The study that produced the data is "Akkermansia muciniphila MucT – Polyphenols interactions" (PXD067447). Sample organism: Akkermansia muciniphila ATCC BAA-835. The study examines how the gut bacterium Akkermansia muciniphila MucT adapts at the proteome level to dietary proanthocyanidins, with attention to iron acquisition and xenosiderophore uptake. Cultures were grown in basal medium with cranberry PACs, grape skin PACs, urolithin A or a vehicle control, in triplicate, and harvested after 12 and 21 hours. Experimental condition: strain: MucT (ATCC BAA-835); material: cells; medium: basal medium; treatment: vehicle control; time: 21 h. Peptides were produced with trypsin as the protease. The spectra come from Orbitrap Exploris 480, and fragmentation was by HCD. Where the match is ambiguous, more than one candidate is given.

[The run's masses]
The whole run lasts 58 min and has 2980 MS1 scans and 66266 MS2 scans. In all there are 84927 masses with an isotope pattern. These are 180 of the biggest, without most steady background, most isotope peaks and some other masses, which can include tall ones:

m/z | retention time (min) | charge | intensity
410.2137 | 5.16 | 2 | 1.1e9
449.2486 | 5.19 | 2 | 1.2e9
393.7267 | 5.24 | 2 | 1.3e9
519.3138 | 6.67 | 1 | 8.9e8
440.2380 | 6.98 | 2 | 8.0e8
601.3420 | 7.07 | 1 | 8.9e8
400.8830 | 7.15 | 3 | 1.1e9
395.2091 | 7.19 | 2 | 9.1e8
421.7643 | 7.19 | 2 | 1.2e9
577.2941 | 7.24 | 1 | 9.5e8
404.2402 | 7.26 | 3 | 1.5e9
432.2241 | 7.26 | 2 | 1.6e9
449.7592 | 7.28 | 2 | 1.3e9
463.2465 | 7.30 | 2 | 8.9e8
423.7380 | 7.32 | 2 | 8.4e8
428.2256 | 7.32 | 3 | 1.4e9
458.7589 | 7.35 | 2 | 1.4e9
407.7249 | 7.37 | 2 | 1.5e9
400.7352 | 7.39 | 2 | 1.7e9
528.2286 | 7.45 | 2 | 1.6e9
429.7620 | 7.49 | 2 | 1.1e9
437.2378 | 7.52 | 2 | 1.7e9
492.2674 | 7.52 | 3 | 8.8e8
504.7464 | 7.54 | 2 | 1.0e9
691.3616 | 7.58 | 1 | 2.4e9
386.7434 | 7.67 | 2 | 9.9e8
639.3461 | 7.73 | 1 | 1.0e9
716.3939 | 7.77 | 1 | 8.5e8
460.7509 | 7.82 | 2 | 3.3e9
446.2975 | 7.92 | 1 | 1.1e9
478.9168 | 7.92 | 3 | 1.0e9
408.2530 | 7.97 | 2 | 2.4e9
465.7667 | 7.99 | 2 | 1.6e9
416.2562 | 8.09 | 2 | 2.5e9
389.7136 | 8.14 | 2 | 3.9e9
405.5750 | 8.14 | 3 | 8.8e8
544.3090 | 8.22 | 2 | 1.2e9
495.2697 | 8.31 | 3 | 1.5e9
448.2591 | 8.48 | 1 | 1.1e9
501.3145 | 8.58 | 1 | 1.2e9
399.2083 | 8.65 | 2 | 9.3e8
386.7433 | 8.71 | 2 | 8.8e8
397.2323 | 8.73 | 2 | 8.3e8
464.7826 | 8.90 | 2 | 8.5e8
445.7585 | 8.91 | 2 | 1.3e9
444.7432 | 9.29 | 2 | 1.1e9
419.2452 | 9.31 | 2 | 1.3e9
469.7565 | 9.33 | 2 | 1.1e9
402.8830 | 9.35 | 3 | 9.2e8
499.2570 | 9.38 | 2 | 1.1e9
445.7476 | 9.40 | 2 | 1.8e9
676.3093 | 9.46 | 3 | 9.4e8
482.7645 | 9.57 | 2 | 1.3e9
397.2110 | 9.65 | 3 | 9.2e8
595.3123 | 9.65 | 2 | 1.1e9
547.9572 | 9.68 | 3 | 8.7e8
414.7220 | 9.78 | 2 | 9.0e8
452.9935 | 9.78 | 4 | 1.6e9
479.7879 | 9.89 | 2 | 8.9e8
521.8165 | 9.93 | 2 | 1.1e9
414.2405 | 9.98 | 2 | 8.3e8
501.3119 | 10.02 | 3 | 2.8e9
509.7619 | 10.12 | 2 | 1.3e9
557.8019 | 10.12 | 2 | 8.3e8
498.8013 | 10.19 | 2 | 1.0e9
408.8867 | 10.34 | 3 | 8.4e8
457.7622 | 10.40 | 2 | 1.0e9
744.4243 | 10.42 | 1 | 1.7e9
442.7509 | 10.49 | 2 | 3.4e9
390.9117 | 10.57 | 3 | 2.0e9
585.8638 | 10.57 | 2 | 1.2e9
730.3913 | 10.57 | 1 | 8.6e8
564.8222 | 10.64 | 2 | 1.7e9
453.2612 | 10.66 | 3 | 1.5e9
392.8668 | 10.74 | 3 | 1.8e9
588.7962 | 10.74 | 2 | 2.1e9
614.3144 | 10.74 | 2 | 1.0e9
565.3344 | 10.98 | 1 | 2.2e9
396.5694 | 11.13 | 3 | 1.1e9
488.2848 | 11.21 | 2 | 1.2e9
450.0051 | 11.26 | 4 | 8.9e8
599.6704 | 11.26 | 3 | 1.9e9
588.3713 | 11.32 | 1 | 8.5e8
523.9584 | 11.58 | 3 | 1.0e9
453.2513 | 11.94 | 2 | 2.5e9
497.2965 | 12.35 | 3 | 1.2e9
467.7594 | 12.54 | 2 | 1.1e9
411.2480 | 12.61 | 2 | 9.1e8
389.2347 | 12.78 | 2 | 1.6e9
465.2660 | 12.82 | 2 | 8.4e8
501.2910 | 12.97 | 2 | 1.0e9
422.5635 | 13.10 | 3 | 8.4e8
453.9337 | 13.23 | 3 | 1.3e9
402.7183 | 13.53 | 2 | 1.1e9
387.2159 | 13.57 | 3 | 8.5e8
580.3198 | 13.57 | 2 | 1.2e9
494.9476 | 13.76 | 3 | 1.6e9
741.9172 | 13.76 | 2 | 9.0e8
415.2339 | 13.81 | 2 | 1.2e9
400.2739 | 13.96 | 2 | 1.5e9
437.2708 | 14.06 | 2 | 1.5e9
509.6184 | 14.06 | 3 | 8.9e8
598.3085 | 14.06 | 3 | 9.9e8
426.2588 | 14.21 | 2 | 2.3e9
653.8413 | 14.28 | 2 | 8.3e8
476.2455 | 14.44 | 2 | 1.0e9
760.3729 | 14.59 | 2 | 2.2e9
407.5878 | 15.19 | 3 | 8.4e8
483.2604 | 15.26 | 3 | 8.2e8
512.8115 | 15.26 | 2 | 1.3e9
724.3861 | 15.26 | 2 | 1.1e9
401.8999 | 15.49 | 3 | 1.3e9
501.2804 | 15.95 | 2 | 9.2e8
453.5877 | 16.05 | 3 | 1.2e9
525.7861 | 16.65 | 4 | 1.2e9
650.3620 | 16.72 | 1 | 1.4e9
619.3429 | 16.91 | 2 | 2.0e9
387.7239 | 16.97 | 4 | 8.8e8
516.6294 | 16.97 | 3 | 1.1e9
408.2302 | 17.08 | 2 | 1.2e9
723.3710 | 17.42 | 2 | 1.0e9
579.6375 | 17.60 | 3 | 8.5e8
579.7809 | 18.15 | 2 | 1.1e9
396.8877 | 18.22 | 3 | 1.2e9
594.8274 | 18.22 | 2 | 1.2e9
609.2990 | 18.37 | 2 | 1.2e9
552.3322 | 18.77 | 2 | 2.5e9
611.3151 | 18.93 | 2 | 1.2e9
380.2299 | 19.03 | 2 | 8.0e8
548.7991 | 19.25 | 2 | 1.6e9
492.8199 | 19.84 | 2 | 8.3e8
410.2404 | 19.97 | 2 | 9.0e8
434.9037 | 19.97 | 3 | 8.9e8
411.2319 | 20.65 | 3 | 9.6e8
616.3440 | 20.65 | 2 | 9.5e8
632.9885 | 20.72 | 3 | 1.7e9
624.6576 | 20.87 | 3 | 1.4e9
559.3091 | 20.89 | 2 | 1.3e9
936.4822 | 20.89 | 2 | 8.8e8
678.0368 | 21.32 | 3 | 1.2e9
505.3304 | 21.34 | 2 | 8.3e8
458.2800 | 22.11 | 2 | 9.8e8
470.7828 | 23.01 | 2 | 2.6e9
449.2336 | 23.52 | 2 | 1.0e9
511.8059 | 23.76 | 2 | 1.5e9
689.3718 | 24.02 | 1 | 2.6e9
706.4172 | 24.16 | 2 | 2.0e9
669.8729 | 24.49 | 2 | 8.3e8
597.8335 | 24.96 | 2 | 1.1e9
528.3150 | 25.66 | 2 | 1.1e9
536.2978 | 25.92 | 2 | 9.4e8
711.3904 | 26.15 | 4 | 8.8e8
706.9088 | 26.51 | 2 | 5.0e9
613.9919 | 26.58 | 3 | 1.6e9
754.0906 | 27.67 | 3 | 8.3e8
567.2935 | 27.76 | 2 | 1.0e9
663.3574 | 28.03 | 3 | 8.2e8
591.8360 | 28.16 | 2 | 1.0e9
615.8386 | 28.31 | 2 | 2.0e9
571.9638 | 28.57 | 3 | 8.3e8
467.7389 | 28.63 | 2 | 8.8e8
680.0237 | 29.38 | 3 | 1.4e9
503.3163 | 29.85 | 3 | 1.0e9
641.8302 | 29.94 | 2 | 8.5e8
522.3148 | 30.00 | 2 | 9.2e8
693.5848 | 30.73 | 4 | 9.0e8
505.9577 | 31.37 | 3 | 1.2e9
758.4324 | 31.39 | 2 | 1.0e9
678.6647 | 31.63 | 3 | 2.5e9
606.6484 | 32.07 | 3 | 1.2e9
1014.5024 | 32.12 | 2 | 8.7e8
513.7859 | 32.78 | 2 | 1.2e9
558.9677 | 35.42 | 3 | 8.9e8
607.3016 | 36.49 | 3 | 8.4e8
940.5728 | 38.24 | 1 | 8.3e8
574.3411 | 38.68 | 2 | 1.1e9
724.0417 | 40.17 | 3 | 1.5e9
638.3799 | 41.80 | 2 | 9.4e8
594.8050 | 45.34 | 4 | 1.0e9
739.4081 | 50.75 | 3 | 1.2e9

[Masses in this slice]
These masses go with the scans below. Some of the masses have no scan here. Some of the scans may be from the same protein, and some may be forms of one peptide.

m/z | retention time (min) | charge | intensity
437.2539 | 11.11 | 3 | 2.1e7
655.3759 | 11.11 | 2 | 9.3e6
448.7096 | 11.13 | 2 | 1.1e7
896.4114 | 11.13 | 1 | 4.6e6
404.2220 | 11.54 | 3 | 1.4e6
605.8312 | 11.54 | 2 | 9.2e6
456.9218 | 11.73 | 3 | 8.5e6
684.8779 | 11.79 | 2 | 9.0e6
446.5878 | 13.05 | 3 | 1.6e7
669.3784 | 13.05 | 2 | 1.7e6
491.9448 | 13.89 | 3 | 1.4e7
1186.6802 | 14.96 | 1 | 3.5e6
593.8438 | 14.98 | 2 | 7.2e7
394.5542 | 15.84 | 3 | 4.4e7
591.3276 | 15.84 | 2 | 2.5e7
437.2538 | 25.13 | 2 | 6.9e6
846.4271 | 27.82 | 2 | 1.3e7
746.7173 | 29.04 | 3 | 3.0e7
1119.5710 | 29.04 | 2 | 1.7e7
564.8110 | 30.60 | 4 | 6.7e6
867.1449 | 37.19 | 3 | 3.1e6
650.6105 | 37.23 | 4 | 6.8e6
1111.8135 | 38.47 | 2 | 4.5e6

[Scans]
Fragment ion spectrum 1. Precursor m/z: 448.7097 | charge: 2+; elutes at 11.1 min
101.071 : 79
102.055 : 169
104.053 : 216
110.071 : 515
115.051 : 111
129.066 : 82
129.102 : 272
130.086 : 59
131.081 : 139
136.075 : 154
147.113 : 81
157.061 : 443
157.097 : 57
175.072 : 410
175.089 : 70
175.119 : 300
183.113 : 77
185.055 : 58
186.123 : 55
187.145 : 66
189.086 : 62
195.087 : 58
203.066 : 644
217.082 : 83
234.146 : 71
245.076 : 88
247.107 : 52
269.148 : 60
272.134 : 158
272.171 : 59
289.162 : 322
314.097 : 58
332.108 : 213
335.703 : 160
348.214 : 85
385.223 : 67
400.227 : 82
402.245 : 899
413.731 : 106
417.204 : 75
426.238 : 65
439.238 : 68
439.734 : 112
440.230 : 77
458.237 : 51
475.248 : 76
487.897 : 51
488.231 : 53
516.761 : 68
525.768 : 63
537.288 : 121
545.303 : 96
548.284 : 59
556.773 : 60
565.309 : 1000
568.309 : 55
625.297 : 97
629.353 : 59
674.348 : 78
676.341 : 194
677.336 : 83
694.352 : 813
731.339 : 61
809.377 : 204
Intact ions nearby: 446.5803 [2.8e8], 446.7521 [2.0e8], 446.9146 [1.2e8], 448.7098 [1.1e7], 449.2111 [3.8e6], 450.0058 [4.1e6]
Annotation: 175.119 (y(1) +R), 289.162 (y(2) +N), 402.245 (y(3) +I), 565.309 (y(4) +Y), 694.352 (y(5) +E), 809.377 (y(6) +D), 203.066 (b(2) +SD), 332.108 (b(3) +E), 272.134 (y(2)-17), 385.223 (y(3)-17), 548.284 (y(4)-17), 676.341 (y(5)-18), 185.055 (b(2)-18), 314.097 (b(3)-18), 175.072 (a(2)), 217.082 (int DE-28), 245.076 (int DE), 102.055 (immonium E), 136.075 (immonium Y)
Proposed peptide: SDEYINR
Posterior probability: 99%

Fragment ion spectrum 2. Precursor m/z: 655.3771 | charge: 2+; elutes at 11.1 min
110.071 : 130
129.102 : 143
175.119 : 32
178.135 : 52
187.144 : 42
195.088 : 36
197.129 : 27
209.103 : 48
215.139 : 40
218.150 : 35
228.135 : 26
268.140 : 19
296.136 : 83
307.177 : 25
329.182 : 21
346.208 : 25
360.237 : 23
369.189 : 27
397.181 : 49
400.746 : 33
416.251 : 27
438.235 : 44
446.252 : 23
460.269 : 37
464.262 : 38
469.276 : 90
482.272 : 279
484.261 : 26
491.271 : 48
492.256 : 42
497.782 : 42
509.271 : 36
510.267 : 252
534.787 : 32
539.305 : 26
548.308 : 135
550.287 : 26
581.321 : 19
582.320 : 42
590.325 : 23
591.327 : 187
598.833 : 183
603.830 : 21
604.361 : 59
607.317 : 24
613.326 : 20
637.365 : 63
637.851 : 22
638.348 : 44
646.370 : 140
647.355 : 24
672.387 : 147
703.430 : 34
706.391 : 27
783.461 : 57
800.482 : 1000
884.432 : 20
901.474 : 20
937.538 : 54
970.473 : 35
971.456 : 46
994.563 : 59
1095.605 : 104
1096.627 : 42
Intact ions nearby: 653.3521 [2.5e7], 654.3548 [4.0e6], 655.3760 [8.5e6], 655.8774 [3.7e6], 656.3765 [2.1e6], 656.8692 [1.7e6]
Annotation: 360.237 (y(3) +GRK), 491.271 (y(4) +M), 604.361 (y(5) +L), 703.430 (y(6) +V), 800.482 (y(7) +P), 400.746 (y(7)^2), 937.538 (y(8) +H), 469.276 (y(8)^2), 994.563 (y(9) +G), 497.782 (y(9)^2), 1095.605 (y(10) +T), 548.308 (y(10)^2), 598.833 (y(11)^2 +T), 215.139 (b(2) +IT), 510.267 (b(5) +TGH), 607.317 (b(6) +P), 706.391 (b(7) +V), 582.320 (b(11)^2), 129.102 (y(1)-18), 783.461 (y(7)-17), 539.305 (y(10)-18^2), 590.325 (y(11)-17^2), 197.129 (b(2)-18), 492.256 (b(5)-18), 187.144 (a(2)), 482.272 (a(5)), 646.370 (prec-18^2), 195.088 (int GH), 296.136 (int TGH), 397.181 (int TTGH), 110.071 (immonium H)
Proposed peptide: ITTGHPVLMGRK
Posterior probability: 99%

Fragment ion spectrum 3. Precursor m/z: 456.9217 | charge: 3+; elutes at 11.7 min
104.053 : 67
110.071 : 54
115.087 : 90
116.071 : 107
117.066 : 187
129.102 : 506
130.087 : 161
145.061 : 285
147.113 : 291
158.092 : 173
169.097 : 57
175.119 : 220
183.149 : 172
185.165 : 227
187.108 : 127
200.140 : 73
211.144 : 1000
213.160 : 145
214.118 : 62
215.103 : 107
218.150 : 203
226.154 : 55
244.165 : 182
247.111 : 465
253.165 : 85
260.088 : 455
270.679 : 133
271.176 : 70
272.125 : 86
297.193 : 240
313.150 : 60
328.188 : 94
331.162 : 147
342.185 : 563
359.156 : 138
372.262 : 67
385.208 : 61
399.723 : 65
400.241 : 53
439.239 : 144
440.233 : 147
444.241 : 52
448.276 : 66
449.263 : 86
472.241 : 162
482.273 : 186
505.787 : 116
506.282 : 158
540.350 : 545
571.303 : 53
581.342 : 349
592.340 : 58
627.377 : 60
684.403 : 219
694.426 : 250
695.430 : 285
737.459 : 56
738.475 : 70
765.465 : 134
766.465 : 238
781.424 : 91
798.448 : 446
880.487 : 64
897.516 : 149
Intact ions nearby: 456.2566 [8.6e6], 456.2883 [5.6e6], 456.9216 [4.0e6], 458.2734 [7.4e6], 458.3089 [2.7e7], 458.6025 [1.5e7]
Annotation: 147.113 (y(1) +K), 244.165 (y(2) +P), 372.262 (y(3) +K), 540.350 (y(5) +PA), 270.679 (y(5)^2), 627.377 (y(6) +S), 684.403 (y(7) +G), 798.448 (y(8) +N), 399.723 (y(8)^2), 897.516 (y(9) +V), 449.263 (y(9)^2), 145.061 (b(2) +SG), 260.088 (b(3) +D), 359.156 (b(4) +V), 472.241 (b(5) +L), 571.303 (b(6) +V), 129.102 (y(1)-18), 130.087 (y(1)-17), 226.154 (y(2)-18), 781.424 (y(8)-17), 880.487 (y(9)-17), 117.066 (a(2)), 331.162 (a(4)), 272.125 (int GDV), 297.193 (int PAK), 313.150 (int GSPA), 328.188 (int DVL), 385.208 (int GDVL)
Proposed peptide: SGDVLVNGSPAKPK
Posterior probability: 99%
Another precursor seems to contribute: LRPDVIAK (2+, m/z 456.29): 218.150 (y(2)), 482.273 (b(4)), 581.342 (b(5)), 694.426 (b(6)), 765.465 (b(7))

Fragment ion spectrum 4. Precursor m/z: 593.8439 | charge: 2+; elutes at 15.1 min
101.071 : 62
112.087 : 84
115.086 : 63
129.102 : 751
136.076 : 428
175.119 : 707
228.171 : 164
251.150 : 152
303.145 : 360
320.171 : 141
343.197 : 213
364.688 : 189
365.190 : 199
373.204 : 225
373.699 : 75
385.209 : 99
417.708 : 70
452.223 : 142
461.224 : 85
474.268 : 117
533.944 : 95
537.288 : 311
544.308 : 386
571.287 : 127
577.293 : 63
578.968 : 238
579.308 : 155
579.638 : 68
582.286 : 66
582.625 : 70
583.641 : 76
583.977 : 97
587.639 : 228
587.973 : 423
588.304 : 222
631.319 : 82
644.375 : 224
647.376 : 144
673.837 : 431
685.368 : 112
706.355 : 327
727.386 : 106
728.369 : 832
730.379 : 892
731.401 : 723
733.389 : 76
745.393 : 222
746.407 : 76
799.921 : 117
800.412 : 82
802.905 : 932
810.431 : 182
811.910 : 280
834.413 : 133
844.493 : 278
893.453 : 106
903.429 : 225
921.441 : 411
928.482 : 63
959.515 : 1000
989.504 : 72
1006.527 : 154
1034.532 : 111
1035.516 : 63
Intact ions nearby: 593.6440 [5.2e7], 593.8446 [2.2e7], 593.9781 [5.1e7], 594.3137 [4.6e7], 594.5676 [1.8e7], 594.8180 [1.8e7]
Annotation: 175.119 (y(1) +R), 474.268 (y(4) +TPT), 644.375 (y(6) +GL), 731.401 (y(7) +S), 844.493 (y(8) +I), 959.515 (y(9) +D), 544.308 (y(10)^2 +K), 228.171 (b(2) +VK), 343.197 (b(3) +D), 112.087 (immonium R-17)
Proposed peptide: VKDISGLTPTR
Posterior probability: 99%

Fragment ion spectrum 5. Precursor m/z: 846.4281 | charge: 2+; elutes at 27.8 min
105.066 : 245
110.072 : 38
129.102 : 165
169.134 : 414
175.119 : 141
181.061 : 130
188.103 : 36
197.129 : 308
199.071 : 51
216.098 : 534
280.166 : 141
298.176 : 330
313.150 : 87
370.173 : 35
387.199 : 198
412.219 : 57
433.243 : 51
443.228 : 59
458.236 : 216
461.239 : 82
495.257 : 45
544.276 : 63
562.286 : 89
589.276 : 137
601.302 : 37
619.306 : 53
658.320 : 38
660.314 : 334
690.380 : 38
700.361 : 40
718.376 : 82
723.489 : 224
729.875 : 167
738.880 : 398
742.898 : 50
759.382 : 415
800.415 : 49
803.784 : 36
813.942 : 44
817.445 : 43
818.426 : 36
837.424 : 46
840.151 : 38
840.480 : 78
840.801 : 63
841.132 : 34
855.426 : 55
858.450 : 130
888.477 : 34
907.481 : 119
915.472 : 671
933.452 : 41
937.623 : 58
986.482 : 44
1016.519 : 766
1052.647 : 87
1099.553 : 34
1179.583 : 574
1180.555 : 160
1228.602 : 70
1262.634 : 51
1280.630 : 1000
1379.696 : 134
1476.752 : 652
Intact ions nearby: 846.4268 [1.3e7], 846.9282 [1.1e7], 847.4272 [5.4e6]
Annotation: 175.119 (y(1) +R), 387.199 (y(3) +PD), 458.236 (y(4) +A), 589.276 (y(5) +M), 660.314 (y(6) +A), 759.382 (y(7) +V), 858.450 (y(8) +V), 915.472 (y(9) +G), 1016.519 (y(10) +T), 1179.583 (y(11) +Y), 1280.630 (y(12) +T), 1379.696 (y(13) +V), 1476.752 (y(14) +P), 738.880 (y(14)^2), 216.098 (b(2) +SQ), 313.150 (b(3) +P), 412.219 (b(4) +V), 370.173 (y(3)-17), 729.875 (y(14)-18^2), 199.071 (b(2)-17), 495.257 (b(5)-18), 658.320 (b(6)-18), 188.103 (a(2)), 837.424 (prec-18^2), 169.134 (int PV-28), 197.129 (int PV), 280.166 (int PVT-18), 298.176 (int PVT), 461.239 (int PVTY), 562.286 (int PVTYT), 619.306 (int PVTYTG)
Proposed peptide: SQPVTYTGVVAMAPDR
Posterior probability: 99%

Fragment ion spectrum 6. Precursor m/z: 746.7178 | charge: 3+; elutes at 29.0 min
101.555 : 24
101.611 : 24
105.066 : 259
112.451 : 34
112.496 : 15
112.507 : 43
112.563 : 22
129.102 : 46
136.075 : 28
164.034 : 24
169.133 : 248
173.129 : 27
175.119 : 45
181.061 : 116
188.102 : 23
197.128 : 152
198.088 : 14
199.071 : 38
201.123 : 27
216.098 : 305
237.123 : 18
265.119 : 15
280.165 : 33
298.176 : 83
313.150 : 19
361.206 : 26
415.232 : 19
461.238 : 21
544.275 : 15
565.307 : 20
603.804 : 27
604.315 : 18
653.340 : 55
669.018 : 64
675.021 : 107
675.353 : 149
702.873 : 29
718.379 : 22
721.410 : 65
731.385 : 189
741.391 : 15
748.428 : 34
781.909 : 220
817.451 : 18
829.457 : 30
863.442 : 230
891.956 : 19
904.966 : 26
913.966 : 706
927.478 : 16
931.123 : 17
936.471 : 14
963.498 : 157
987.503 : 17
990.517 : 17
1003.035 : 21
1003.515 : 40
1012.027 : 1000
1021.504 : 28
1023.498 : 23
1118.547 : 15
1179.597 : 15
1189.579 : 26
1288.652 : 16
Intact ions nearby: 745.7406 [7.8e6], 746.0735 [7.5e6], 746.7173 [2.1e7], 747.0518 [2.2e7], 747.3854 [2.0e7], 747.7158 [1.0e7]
Against scan 5, this peptide measures about 546.29 Da heavier. Recurring here: that scan's b(2), b(3) and y(1). Shifted by that mass, divided by the ion's charge: that scan's y(14)^2 to 1012.027 (y(19)^2 here).
Annotation: 175.119 (y(1) +R), 565.307 (y(5)), 721.410 (y(6) +R), 361.206 (y(6)^2), 603.804 (y(11)^2), 653.340 (y(12)^2 +V), 702.873 (y(13)^2 +V), 731.385 (y(14)^2 +G), 781.909 (y(15)^2 +T), 863.442 (y(16)^2 +Y), 913.966 (y(17)^2 +T), 963.498 (y(18)^2 +V), 1012.027 (y(19)^2 +P), 675.021 (y(19)^3), 216.098 (b(2) +SQ), 313.150 (b(3) +P), 987.503 (y(9)-17), 1118.547 (y(10)-17), 1189.579 (y(11)-17), 1288.652 (y(12)-17), 904.966 (y(17)-18^2), 1003.515 (y(19)-17^2), 198.088 (b(2)-18), 199.071 (b(2)-17), 188.102 (a(2)), 169.133 (int PV-28), 173.129 (int VT-28), 197.128 (int PV), 201.123 (int VT), 237.123 (int TY-28), 265.119 (int TY), 280.165 (int PVT-18), 298.176 (int PVT), 461.238 (int PVTY), 136.075 (immonium Y), 675.353 (y(19)^3 M+1)
Proposed peptide: SQPVTYTGVVAMAPDRGIGYR
Posterior probability: 99%

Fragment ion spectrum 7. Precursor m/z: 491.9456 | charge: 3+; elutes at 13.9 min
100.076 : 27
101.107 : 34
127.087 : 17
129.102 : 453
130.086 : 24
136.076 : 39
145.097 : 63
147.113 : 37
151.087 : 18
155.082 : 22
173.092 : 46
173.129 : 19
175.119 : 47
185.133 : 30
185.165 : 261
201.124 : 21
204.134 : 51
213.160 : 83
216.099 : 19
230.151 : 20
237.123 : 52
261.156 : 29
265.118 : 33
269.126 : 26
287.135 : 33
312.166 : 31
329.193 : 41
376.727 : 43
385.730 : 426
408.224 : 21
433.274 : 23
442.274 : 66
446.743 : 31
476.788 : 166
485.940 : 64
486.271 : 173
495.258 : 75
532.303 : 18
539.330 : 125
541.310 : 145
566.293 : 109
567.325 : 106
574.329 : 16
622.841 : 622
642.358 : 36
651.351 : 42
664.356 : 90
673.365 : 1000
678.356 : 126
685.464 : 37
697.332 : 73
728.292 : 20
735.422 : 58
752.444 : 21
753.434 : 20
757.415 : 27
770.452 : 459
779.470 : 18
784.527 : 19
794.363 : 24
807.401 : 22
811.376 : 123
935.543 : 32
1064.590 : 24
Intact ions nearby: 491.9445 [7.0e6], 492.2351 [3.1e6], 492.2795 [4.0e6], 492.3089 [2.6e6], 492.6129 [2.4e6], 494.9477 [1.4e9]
Annotation: 175.119 (y(1) +R), 329.193 (y(3) +PG), 442.274 (y(4) +L), 539.330 (y(5) +P), 376.727 (y(7)^2 +GR), 433.274 (y(8)^2 +I), 476.788 (y(9)^2 +S), 541.310 (y(10)^2 +E), 622.841 (y(11)^2 +Y), 673.365 (y(12)^2 +T), 230.151 (b(2) +KT), 312.166 (y(3)-17), 735.422 (y(7)-17), 935.543 (y(9)-17), 1064.590 (y(10)-17), 532.303 (y(10)-18^2), 664.356 (y(12)-18^2), 101.107 (a(1)), 485.940 (prec-18^3), 486.271 (prec-17^3), 127.087 (int PG-28), 155.082 (int PG), 173.129 (int SI-28), 201.124 (int SI), 237.123 (int TY-28), 265.118 (int TY), 136.076 (immonium Y)
Proposed peptide: KTYESIGRPLPGR
Posterior probability: 99%
Another precursor seems to contribute: ATNMASFNK (2+, m/z 492.24): 147.113 (y(1)), 173.092 (b(2)), 261.156 (y(2)), 287.135 (b(3)), 408.224 (y(3)), 495.258 (y(4)), 566.293 (y(5)), 697.332 (y(6)), 811.376 (y(7))

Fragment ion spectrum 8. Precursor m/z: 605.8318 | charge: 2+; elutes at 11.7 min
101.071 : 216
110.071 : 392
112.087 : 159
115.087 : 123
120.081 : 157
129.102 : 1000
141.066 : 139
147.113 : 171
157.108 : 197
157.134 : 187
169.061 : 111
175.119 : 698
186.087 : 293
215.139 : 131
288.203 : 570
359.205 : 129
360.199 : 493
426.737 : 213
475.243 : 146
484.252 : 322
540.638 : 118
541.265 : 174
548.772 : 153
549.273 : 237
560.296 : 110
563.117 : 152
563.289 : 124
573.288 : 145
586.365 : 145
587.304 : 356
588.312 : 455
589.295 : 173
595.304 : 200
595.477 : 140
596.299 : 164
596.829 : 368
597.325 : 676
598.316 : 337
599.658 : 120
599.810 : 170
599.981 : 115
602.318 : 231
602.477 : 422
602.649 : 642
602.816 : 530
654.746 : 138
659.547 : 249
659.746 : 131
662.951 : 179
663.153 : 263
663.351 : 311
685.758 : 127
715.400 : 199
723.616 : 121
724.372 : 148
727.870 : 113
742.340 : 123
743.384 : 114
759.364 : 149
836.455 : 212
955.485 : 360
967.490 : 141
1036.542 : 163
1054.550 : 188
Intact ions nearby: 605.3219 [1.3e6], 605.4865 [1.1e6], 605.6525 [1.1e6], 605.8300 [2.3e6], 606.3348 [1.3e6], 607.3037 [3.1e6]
Annotation: 175.119 (y(1) +R), 759.364 (y(7)), 955.485 (y(9) +PV), 1054.550 (y(10) +V), 836.455 (b(8)), 1036.542 (b(10) +AE), 157.108 (y(1)-18), 742.340 (y(7)-17), 596.829 (prec-18^2), 112.087 (immonium R-17)
Proposed peptide: RVPVPSAEAER
Posterior probability: 99%

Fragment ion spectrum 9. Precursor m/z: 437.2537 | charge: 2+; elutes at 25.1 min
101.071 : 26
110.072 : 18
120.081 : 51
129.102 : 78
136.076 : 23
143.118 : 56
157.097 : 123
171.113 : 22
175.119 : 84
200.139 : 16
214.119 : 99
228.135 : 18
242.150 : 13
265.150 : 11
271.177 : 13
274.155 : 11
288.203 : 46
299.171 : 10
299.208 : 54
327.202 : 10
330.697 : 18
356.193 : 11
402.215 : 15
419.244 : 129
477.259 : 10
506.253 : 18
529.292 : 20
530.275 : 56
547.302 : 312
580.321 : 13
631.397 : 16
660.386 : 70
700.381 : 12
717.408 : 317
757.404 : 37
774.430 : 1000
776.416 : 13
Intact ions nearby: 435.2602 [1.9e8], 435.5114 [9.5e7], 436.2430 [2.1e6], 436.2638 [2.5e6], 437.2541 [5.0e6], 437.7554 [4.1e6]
Annotation: 175.119 (y(1) +R), 288.203 (y(2) +L), 419.244 (y(3) +M), 547.302 (y(4) +Q), 274.155 (y(4)^2), 660.386 (y(5) +L), 330.697 (y(5)^2), 717.408 (y(6) +G), 774.430 (y(7) +G), 157.097 (b(2) +VG), 214.119 (b(3) +G), 327.202 (b(4) +L), 271.177 (y(2)-17), 402.215 (y(3)-17), 529.292 (y(4)-18), 530.275 (y(4)-17), 700.381 (y(6)-17), 757.404 (y(7)-17), 129.102 (a(2)), 299.208 (a(4)), 143.118 (int GL-28), 171.113 (int GL), 228.135 (int GGL), 242.150 (int LQ), 299.171 (int GLQ), 356.193 (int GGLQ), 101.071 (immonium Q)
Proposed peptide: VGGLQMLR
Posterior probability: 99%

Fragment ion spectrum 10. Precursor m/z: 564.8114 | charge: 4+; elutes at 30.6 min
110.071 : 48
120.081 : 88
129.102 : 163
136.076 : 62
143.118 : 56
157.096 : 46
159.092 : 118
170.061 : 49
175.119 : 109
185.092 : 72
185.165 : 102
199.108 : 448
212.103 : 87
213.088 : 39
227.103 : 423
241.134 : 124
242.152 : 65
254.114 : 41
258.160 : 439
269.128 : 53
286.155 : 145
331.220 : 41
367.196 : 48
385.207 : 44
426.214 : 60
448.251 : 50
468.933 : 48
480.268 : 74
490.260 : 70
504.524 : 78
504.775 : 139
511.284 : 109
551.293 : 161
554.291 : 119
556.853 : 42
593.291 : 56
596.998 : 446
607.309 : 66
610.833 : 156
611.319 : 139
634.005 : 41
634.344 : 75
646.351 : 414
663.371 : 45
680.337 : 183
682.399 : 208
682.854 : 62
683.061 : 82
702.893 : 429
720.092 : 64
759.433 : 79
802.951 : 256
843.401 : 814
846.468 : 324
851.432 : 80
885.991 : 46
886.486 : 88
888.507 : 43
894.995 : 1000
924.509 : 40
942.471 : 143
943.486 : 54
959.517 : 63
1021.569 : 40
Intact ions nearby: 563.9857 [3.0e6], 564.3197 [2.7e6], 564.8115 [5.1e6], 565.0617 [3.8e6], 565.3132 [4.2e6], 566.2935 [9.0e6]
Annotation: 175.119 (y(1) +R), 331.220 (y(2) +R), 426.214 (y(6)^2), 490.260 (y(7)^2 +K), 554.291 (y(8)^2 +Q), 610.833 (y(9)^2 +L), 646.351 (y(10)^2 +A), 702.893 (y(11)^2 +I), 468.933 (y(11)^3), 759.433 (y(12)^2 +I), 802.951 (y(13)^2 +S), 846.468 (y(14)^2 +S), 894.995 (y(15)^2 +P), 596.998 (y(15)^3), 959.517 (y(16)^2 +E), 504.524 (y(17)^4 +P), 242.152 (b(3) +AGI), 885.991 (y(15)-18^2), 886.486 (y(15)-17^2), 157.096 (int PS-28), 185.092 (int PS), 199.108 (int PE-28), 227.103 (int PE), 385.207 (int PSSI), 136.076 (immonium Y), 504.775 (y(17)^4 M+1)
Proposed peptide: AGIPEPSSIIALQKPYMERR
Posterior probability: 50%
Could also be: AGIPEPSSLIALQKPYMERR (confidence 50%)

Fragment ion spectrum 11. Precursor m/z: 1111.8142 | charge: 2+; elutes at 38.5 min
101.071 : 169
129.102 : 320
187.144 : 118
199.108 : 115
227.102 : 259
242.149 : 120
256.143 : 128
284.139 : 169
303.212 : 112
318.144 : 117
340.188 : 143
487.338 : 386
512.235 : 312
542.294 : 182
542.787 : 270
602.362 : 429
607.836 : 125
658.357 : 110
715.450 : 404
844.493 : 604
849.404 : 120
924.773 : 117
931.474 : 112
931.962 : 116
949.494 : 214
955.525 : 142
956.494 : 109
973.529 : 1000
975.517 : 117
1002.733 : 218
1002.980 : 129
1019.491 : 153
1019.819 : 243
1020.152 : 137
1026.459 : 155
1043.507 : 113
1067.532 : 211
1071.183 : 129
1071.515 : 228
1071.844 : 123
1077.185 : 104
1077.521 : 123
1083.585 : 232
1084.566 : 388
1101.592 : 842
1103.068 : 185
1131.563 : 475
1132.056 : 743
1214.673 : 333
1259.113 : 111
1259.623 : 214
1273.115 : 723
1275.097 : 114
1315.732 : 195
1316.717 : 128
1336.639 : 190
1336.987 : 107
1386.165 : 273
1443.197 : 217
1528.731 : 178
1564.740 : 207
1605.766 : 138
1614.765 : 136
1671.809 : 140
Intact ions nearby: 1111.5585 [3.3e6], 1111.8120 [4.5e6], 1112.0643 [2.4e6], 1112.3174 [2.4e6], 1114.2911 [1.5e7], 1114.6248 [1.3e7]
Annotation: -
Proposed peptide: unknown

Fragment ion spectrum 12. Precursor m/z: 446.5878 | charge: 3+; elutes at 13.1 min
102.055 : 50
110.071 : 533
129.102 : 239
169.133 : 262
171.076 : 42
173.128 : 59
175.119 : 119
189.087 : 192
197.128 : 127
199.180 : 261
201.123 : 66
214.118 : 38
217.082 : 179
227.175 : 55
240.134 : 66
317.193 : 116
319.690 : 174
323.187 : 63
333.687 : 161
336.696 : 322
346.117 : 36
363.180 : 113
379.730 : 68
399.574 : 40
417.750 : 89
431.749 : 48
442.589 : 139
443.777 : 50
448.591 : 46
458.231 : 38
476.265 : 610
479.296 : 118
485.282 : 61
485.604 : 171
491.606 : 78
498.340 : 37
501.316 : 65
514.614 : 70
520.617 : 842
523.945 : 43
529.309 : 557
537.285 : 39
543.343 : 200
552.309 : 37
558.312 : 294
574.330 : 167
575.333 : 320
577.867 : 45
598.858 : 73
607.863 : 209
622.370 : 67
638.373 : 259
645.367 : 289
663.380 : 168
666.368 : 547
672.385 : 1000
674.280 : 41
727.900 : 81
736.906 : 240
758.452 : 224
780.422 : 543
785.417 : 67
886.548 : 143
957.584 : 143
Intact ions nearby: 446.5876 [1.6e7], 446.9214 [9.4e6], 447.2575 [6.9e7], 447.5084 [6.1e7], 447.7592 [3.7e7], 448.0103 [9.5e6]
Annotation: 175.119 (y(1) +R), 363.180 (y(3) +MG), 476.265 (y(4) +L), 575.333 (y(5) +V), 672.385 (y(6) +P), 336.696 (y(6)^2), 529.309 (b(5)), 666.368 (b(6) +H), 333.687 (b(6)^2), 431.749 (b(8)^2 +PV), 558.312 (y(5)-17), 501.316 (a(5)), 638.373 (a(6)), 110.071 (immonium H)
Proposed peptide: RITTGHPVLMGR
Posterior probability: 99%
Another precursor seems to contribute: ILSEEEKAKLAEKAAR (4+, m/z 447.26): 227.175 (b(2)), 317.193 (y(3)), 574.330 (y(5)), 645.367 (y(6)), 758.452 (y(7)), 886.548 (y(8)), 957.584 (y(9))

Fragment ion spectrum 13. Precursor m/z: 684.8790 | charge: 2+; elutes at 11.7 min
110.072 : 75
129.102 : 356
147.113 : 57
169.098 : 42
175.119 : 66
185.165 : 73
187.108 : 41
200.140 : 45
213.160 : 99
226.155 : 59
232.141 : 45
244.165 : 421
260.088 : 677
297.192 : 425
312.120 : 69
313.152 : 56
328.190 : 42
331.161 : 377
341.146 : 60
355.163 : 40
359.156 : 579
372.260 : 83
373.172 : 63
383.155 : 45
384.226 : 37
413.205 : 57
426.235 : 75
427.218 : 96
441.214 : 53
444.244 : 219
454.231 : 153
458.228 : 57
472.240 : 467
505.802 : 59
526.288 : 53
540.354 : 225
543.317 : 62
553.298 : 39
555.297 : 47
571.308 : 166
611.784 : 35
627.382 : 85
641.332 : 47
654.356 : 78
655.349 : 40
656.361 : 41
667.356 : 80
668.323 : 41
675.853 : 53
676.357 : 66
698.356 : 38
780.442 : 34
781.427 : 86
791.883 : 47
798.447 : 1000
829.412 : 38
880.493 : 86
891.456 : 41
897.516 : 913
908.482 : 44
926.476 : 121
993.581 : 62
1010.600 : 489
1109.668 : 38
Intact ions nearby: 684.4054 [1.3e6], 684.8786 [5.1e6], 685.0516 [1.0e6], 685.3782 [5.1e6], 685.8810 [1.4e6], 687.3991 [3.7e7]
The same neutral mass as scan 3, at another charge and at about the same time. Shared peaks include scan 3's b(6), y(1), y(2), y(3), y(5), y(6), y(8) and y(9).
Annotation: 147.113 (y(1) +K), 244.165 (y(2) +P), 372.260 (y(3) +K), 540.354 (y(5) +PA), 627.382 (y(6) +S), 798.447 (y(8) +NG), 897.516 (y(9) +V), 1010.600 (y(10) +L), 505.802 (y(10)^2), 1109.668 (y(11) +V), 260.088 (b(3) +SGD), 359.156 (b(4) +V), 472.240 (b(5) +L), 571.308 (b(6) +V), 829.412 (b(9) +NGS), 129.102 (y(1)-18), 226.155 (y(2)-18), 780.442 (y(8)-18), 781.427 (y(8)-17), 880.493 (y(9)-17), 993.581 (y(10)-17), 341.146 (b(4)-18), 454.231 (b(5)-18), 553.298 (b(6)-18), 668.323 (b(7)-17), 331.161 (a(4)), 444.244 (a(5)), 543.317 (a(6)), 169.098 (int PA), 185.165 (int VL-28), 200.140 (int AK), 213.160 (int VL), 297.192 (int PAK), 313.152 (int GSPA), 384.226 (int LVNG)
Proposed peptide: SGDVLVNGSPAKPK
Posterior probability: 99%

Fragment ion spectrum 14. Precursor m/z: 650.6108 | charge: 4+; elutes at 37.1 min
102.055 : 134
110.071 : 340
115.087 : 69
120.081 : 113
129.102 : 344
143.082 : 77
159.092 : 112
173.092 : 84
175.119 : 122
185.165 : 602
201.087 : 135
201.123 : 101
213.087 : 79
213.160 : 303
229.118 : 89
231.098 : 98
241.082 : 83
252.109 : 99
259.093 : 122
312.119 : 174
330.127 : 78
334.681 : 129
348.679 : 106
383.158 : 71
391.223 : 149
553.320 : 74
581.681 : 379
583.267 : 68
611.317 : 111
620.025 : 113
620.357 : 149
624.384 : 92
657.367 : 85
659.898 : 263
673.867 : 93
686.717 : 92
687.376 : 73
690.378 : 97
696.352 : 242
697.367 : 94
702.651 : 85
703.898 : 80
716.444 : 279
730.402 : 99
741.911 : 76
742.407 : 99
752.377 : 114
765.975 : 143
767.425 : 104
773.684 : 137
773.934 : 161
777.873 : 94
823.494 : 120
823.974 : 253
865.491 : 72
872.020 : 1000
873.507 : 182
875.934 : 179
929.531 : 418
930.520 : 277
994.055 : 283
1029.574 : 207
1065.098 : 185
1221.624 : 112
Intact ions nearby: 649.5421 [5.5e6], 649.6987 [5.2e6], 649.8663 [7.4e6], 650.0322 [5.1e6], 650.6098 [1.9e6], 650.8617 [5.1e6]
Annotation: 175.119 (y(1) +R), 624.384 (y(10)^2), 659.898 (y(11)^2 +A), 716.444 (y(12)^2 +I), 765.975 (y(13)^2 +V), 823.494 (y(14)^2 +D), 872.020 (y(15)^2 +P), 581.681 (y(15)^3), 929.531 (y(16)^2 +D), 620.025 (y(16)^3), 994.055 (y(17)^2 +E), 1029.574 (y(18)^2 +A), 686.717 (y(18)^3), 1065.098 (y(19)^2 +A), 213.160 (b(2) +LV), 185.165 (a(2)), 115.087 (int AA-28), 143.082 (int AA), 173.092 (int TA), 201.087 (int EA), 201.123 (int VE-28), 213.087 (int DP), 229.118 (int VE), 231.098 (int EE-28), 241.082 (int EE-18), 259.093 (int EE), 312.119 (int EEA-18), 330.127 (int EEA), 102.055 (immonium E), 620.357 (y(16)^3 M+1)
Proposed peptide: LVEEAAEDPDVIAIKQVLYRTAR
Posterior probability: 99%

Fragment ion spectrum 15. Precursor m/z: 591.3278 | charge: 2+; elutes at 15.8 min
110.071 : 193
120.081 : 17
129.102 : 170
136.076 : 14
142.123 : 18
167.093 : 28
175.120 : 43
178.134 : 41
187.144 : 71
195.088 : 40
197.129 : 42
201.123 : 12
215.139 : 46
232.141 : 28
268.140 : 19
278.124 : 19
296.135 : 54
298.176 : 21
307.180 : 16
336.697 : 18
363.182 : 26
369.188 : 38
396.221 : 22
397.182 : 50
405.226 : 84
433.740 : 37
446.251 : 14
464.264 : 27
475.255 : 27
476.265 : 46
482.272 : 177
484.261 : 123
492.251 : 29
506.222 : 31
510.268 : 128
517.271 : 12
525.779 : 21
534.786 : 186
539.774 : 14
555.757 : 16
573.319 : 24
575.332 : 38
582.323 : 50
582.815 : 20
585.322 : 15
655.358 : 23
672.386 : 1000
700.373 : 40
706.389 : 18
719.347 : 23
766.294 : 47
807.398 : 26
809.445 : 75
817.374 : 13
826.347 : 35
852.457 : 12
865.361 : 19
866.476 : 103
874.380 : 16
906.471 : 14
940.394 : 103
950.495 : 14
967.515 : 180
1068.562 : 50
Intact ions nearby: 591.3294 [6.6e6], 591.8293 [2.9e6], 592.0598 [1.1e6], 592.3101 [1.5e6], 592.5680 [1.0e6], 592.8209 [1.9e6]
Against scan 2, the neutral mass is about 128.10 Da lighter. Recurring here: that scan's b(2), b(5) and b(7). Shifted by that mass: scan 2's y(3) to 232.141 (y(2) here), y(4) to 363.182 (y(3) here), y(5) to 476.265 (y(4) here), y(6) to 575.332 (y(5) here), y(7) to 672.386 (y(6) here).
Annotation: 175.120 (y(1) +R), 232.141 (y(2) +G), 363.182 (y(3) +M), 476.265 (y(4) +L), 575.332 (y(5) +V), 672.386 (y(6) +P), 336.697 (y(6)^2), 809.445 (y(7) +H), 405.226 (y(7)^2), 433.740 (y(8)^2 +G), 967.515 (y(9) +T), 484.261 (y(9)^2), 1068.562 (y(10) +T), 534.786 (y(10)^2), 215.139 (b(2) +IT), 510.268 (b(5) +TGH), 706.389 (b(7) +PV), 655.358 (y(6)-17), 475.255 (y(9)-18^2), 525.779 (y(10)-18^2), 197.129 (b(2)-18), 298.176 (b(3)-18), 187.144 (a(2)), 482.272 (a(5)), 582.323 (prec-18^2), 582.815 (prec-17^2), 167.093 (int GH-28), 195.088 (int GH), 278.124 (int TGH-18), 296.135 (int TGH), 397.182 (int TTGH), 110.071 (immonium H)
Proposed peptide: ITTGHPVLMGR
Posterior probability: 99%

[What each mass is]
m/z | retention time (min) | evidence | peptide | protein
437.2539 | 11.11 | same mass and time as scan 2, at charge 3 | ITTGHPVLMGRK | Dihydrofolate reductase (B2UP70)
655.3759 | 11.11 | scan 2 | ITTGHPVLMGRK | Dihydrofolate reductase (B2UP70)
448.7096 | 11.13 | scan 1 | SDEYINR | ppk
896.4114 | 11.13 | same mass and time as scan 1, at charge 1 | SDEYINR | ppk
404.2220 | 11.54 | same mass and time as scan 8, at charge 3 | RVPVPSAEAER | ppk
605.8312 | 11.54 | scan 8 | RVPVPSAEAER | ppk
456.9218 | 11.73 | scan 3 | SGDVLVNGSPAKPK | Pseudouridine synthase (B2UL66)
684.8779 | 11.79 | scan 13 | SGDVLVNGSPAKPK | Pseudouridine synthase (B2UL66)
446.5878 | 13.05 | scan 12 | RITTGHPVLMGR | Dihydrofolate reductase (B2UP70)
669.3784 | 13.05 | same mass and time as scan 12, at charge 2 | RITTGHPVLMGR | Dihydrofolate reductase (B2UP70)
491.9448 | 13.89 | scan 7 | KTYESIGRPLPGR | Dihydrofolate reductase (B2UP70)
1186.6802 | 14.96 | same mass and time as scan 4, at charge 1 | VKDISGLTPTR | ppk
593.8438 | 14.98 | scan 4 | VKDISGLTPTR | ppk
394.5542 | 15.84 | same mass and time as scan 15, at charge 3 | ITTGHPVLMGR | Dihydrofolate reductase (B2UP70)
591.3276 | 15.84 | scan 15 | ITTGHPVLMGR | Dihydrofolate reductase (B2UP70)
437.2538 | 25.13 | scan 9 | VGGLQMLR | ppk
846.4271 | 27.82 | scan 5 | SQPVTYTGVVAMAPDR | Dihydrofolate reductase (B2UP70)
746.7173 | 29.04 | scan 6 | SQPVTYTGVVAMAPDRGIGYR | Dihydrofolate reductase (B2UP70)
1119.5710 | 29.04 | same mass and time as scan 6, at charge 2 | SQPVTYTGVVAMAPDRGIGYR | Dihydrofolate reductase (B2UP70)
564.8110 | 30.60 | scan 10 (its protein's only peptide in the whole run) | AGIPEPSSIIALQKPYMERR (I or L uncertain) | DUF218 domain-containing protein (B2UMN5) (rests on one peptide)
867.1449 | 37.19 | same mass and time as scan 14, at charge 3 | LVEEAAEDPDVIAIKQVLYRTAR | ppk
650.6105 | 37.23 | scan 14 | LVEEAAEDPDVIAIKQVLYRTAR | ppk
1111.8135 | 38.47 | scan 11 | unassigned | -

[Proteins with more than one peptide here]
- Scans 1, 4, 8, 9 and 14: 5 peptides of Polyphosphate kinase (ppk, B2UQN5). These scans cover residues 2-8, 52-59, 65-75, 182-192 and 348-370 of its 695 residues.
- Scans 2, 5, 6, 7, 12 and 15: 6 peptides of Dihydrofolate reductase (Amuc_2031, B2UP70). These scans cover residues 2-22 and 38-62 of its 159 residues.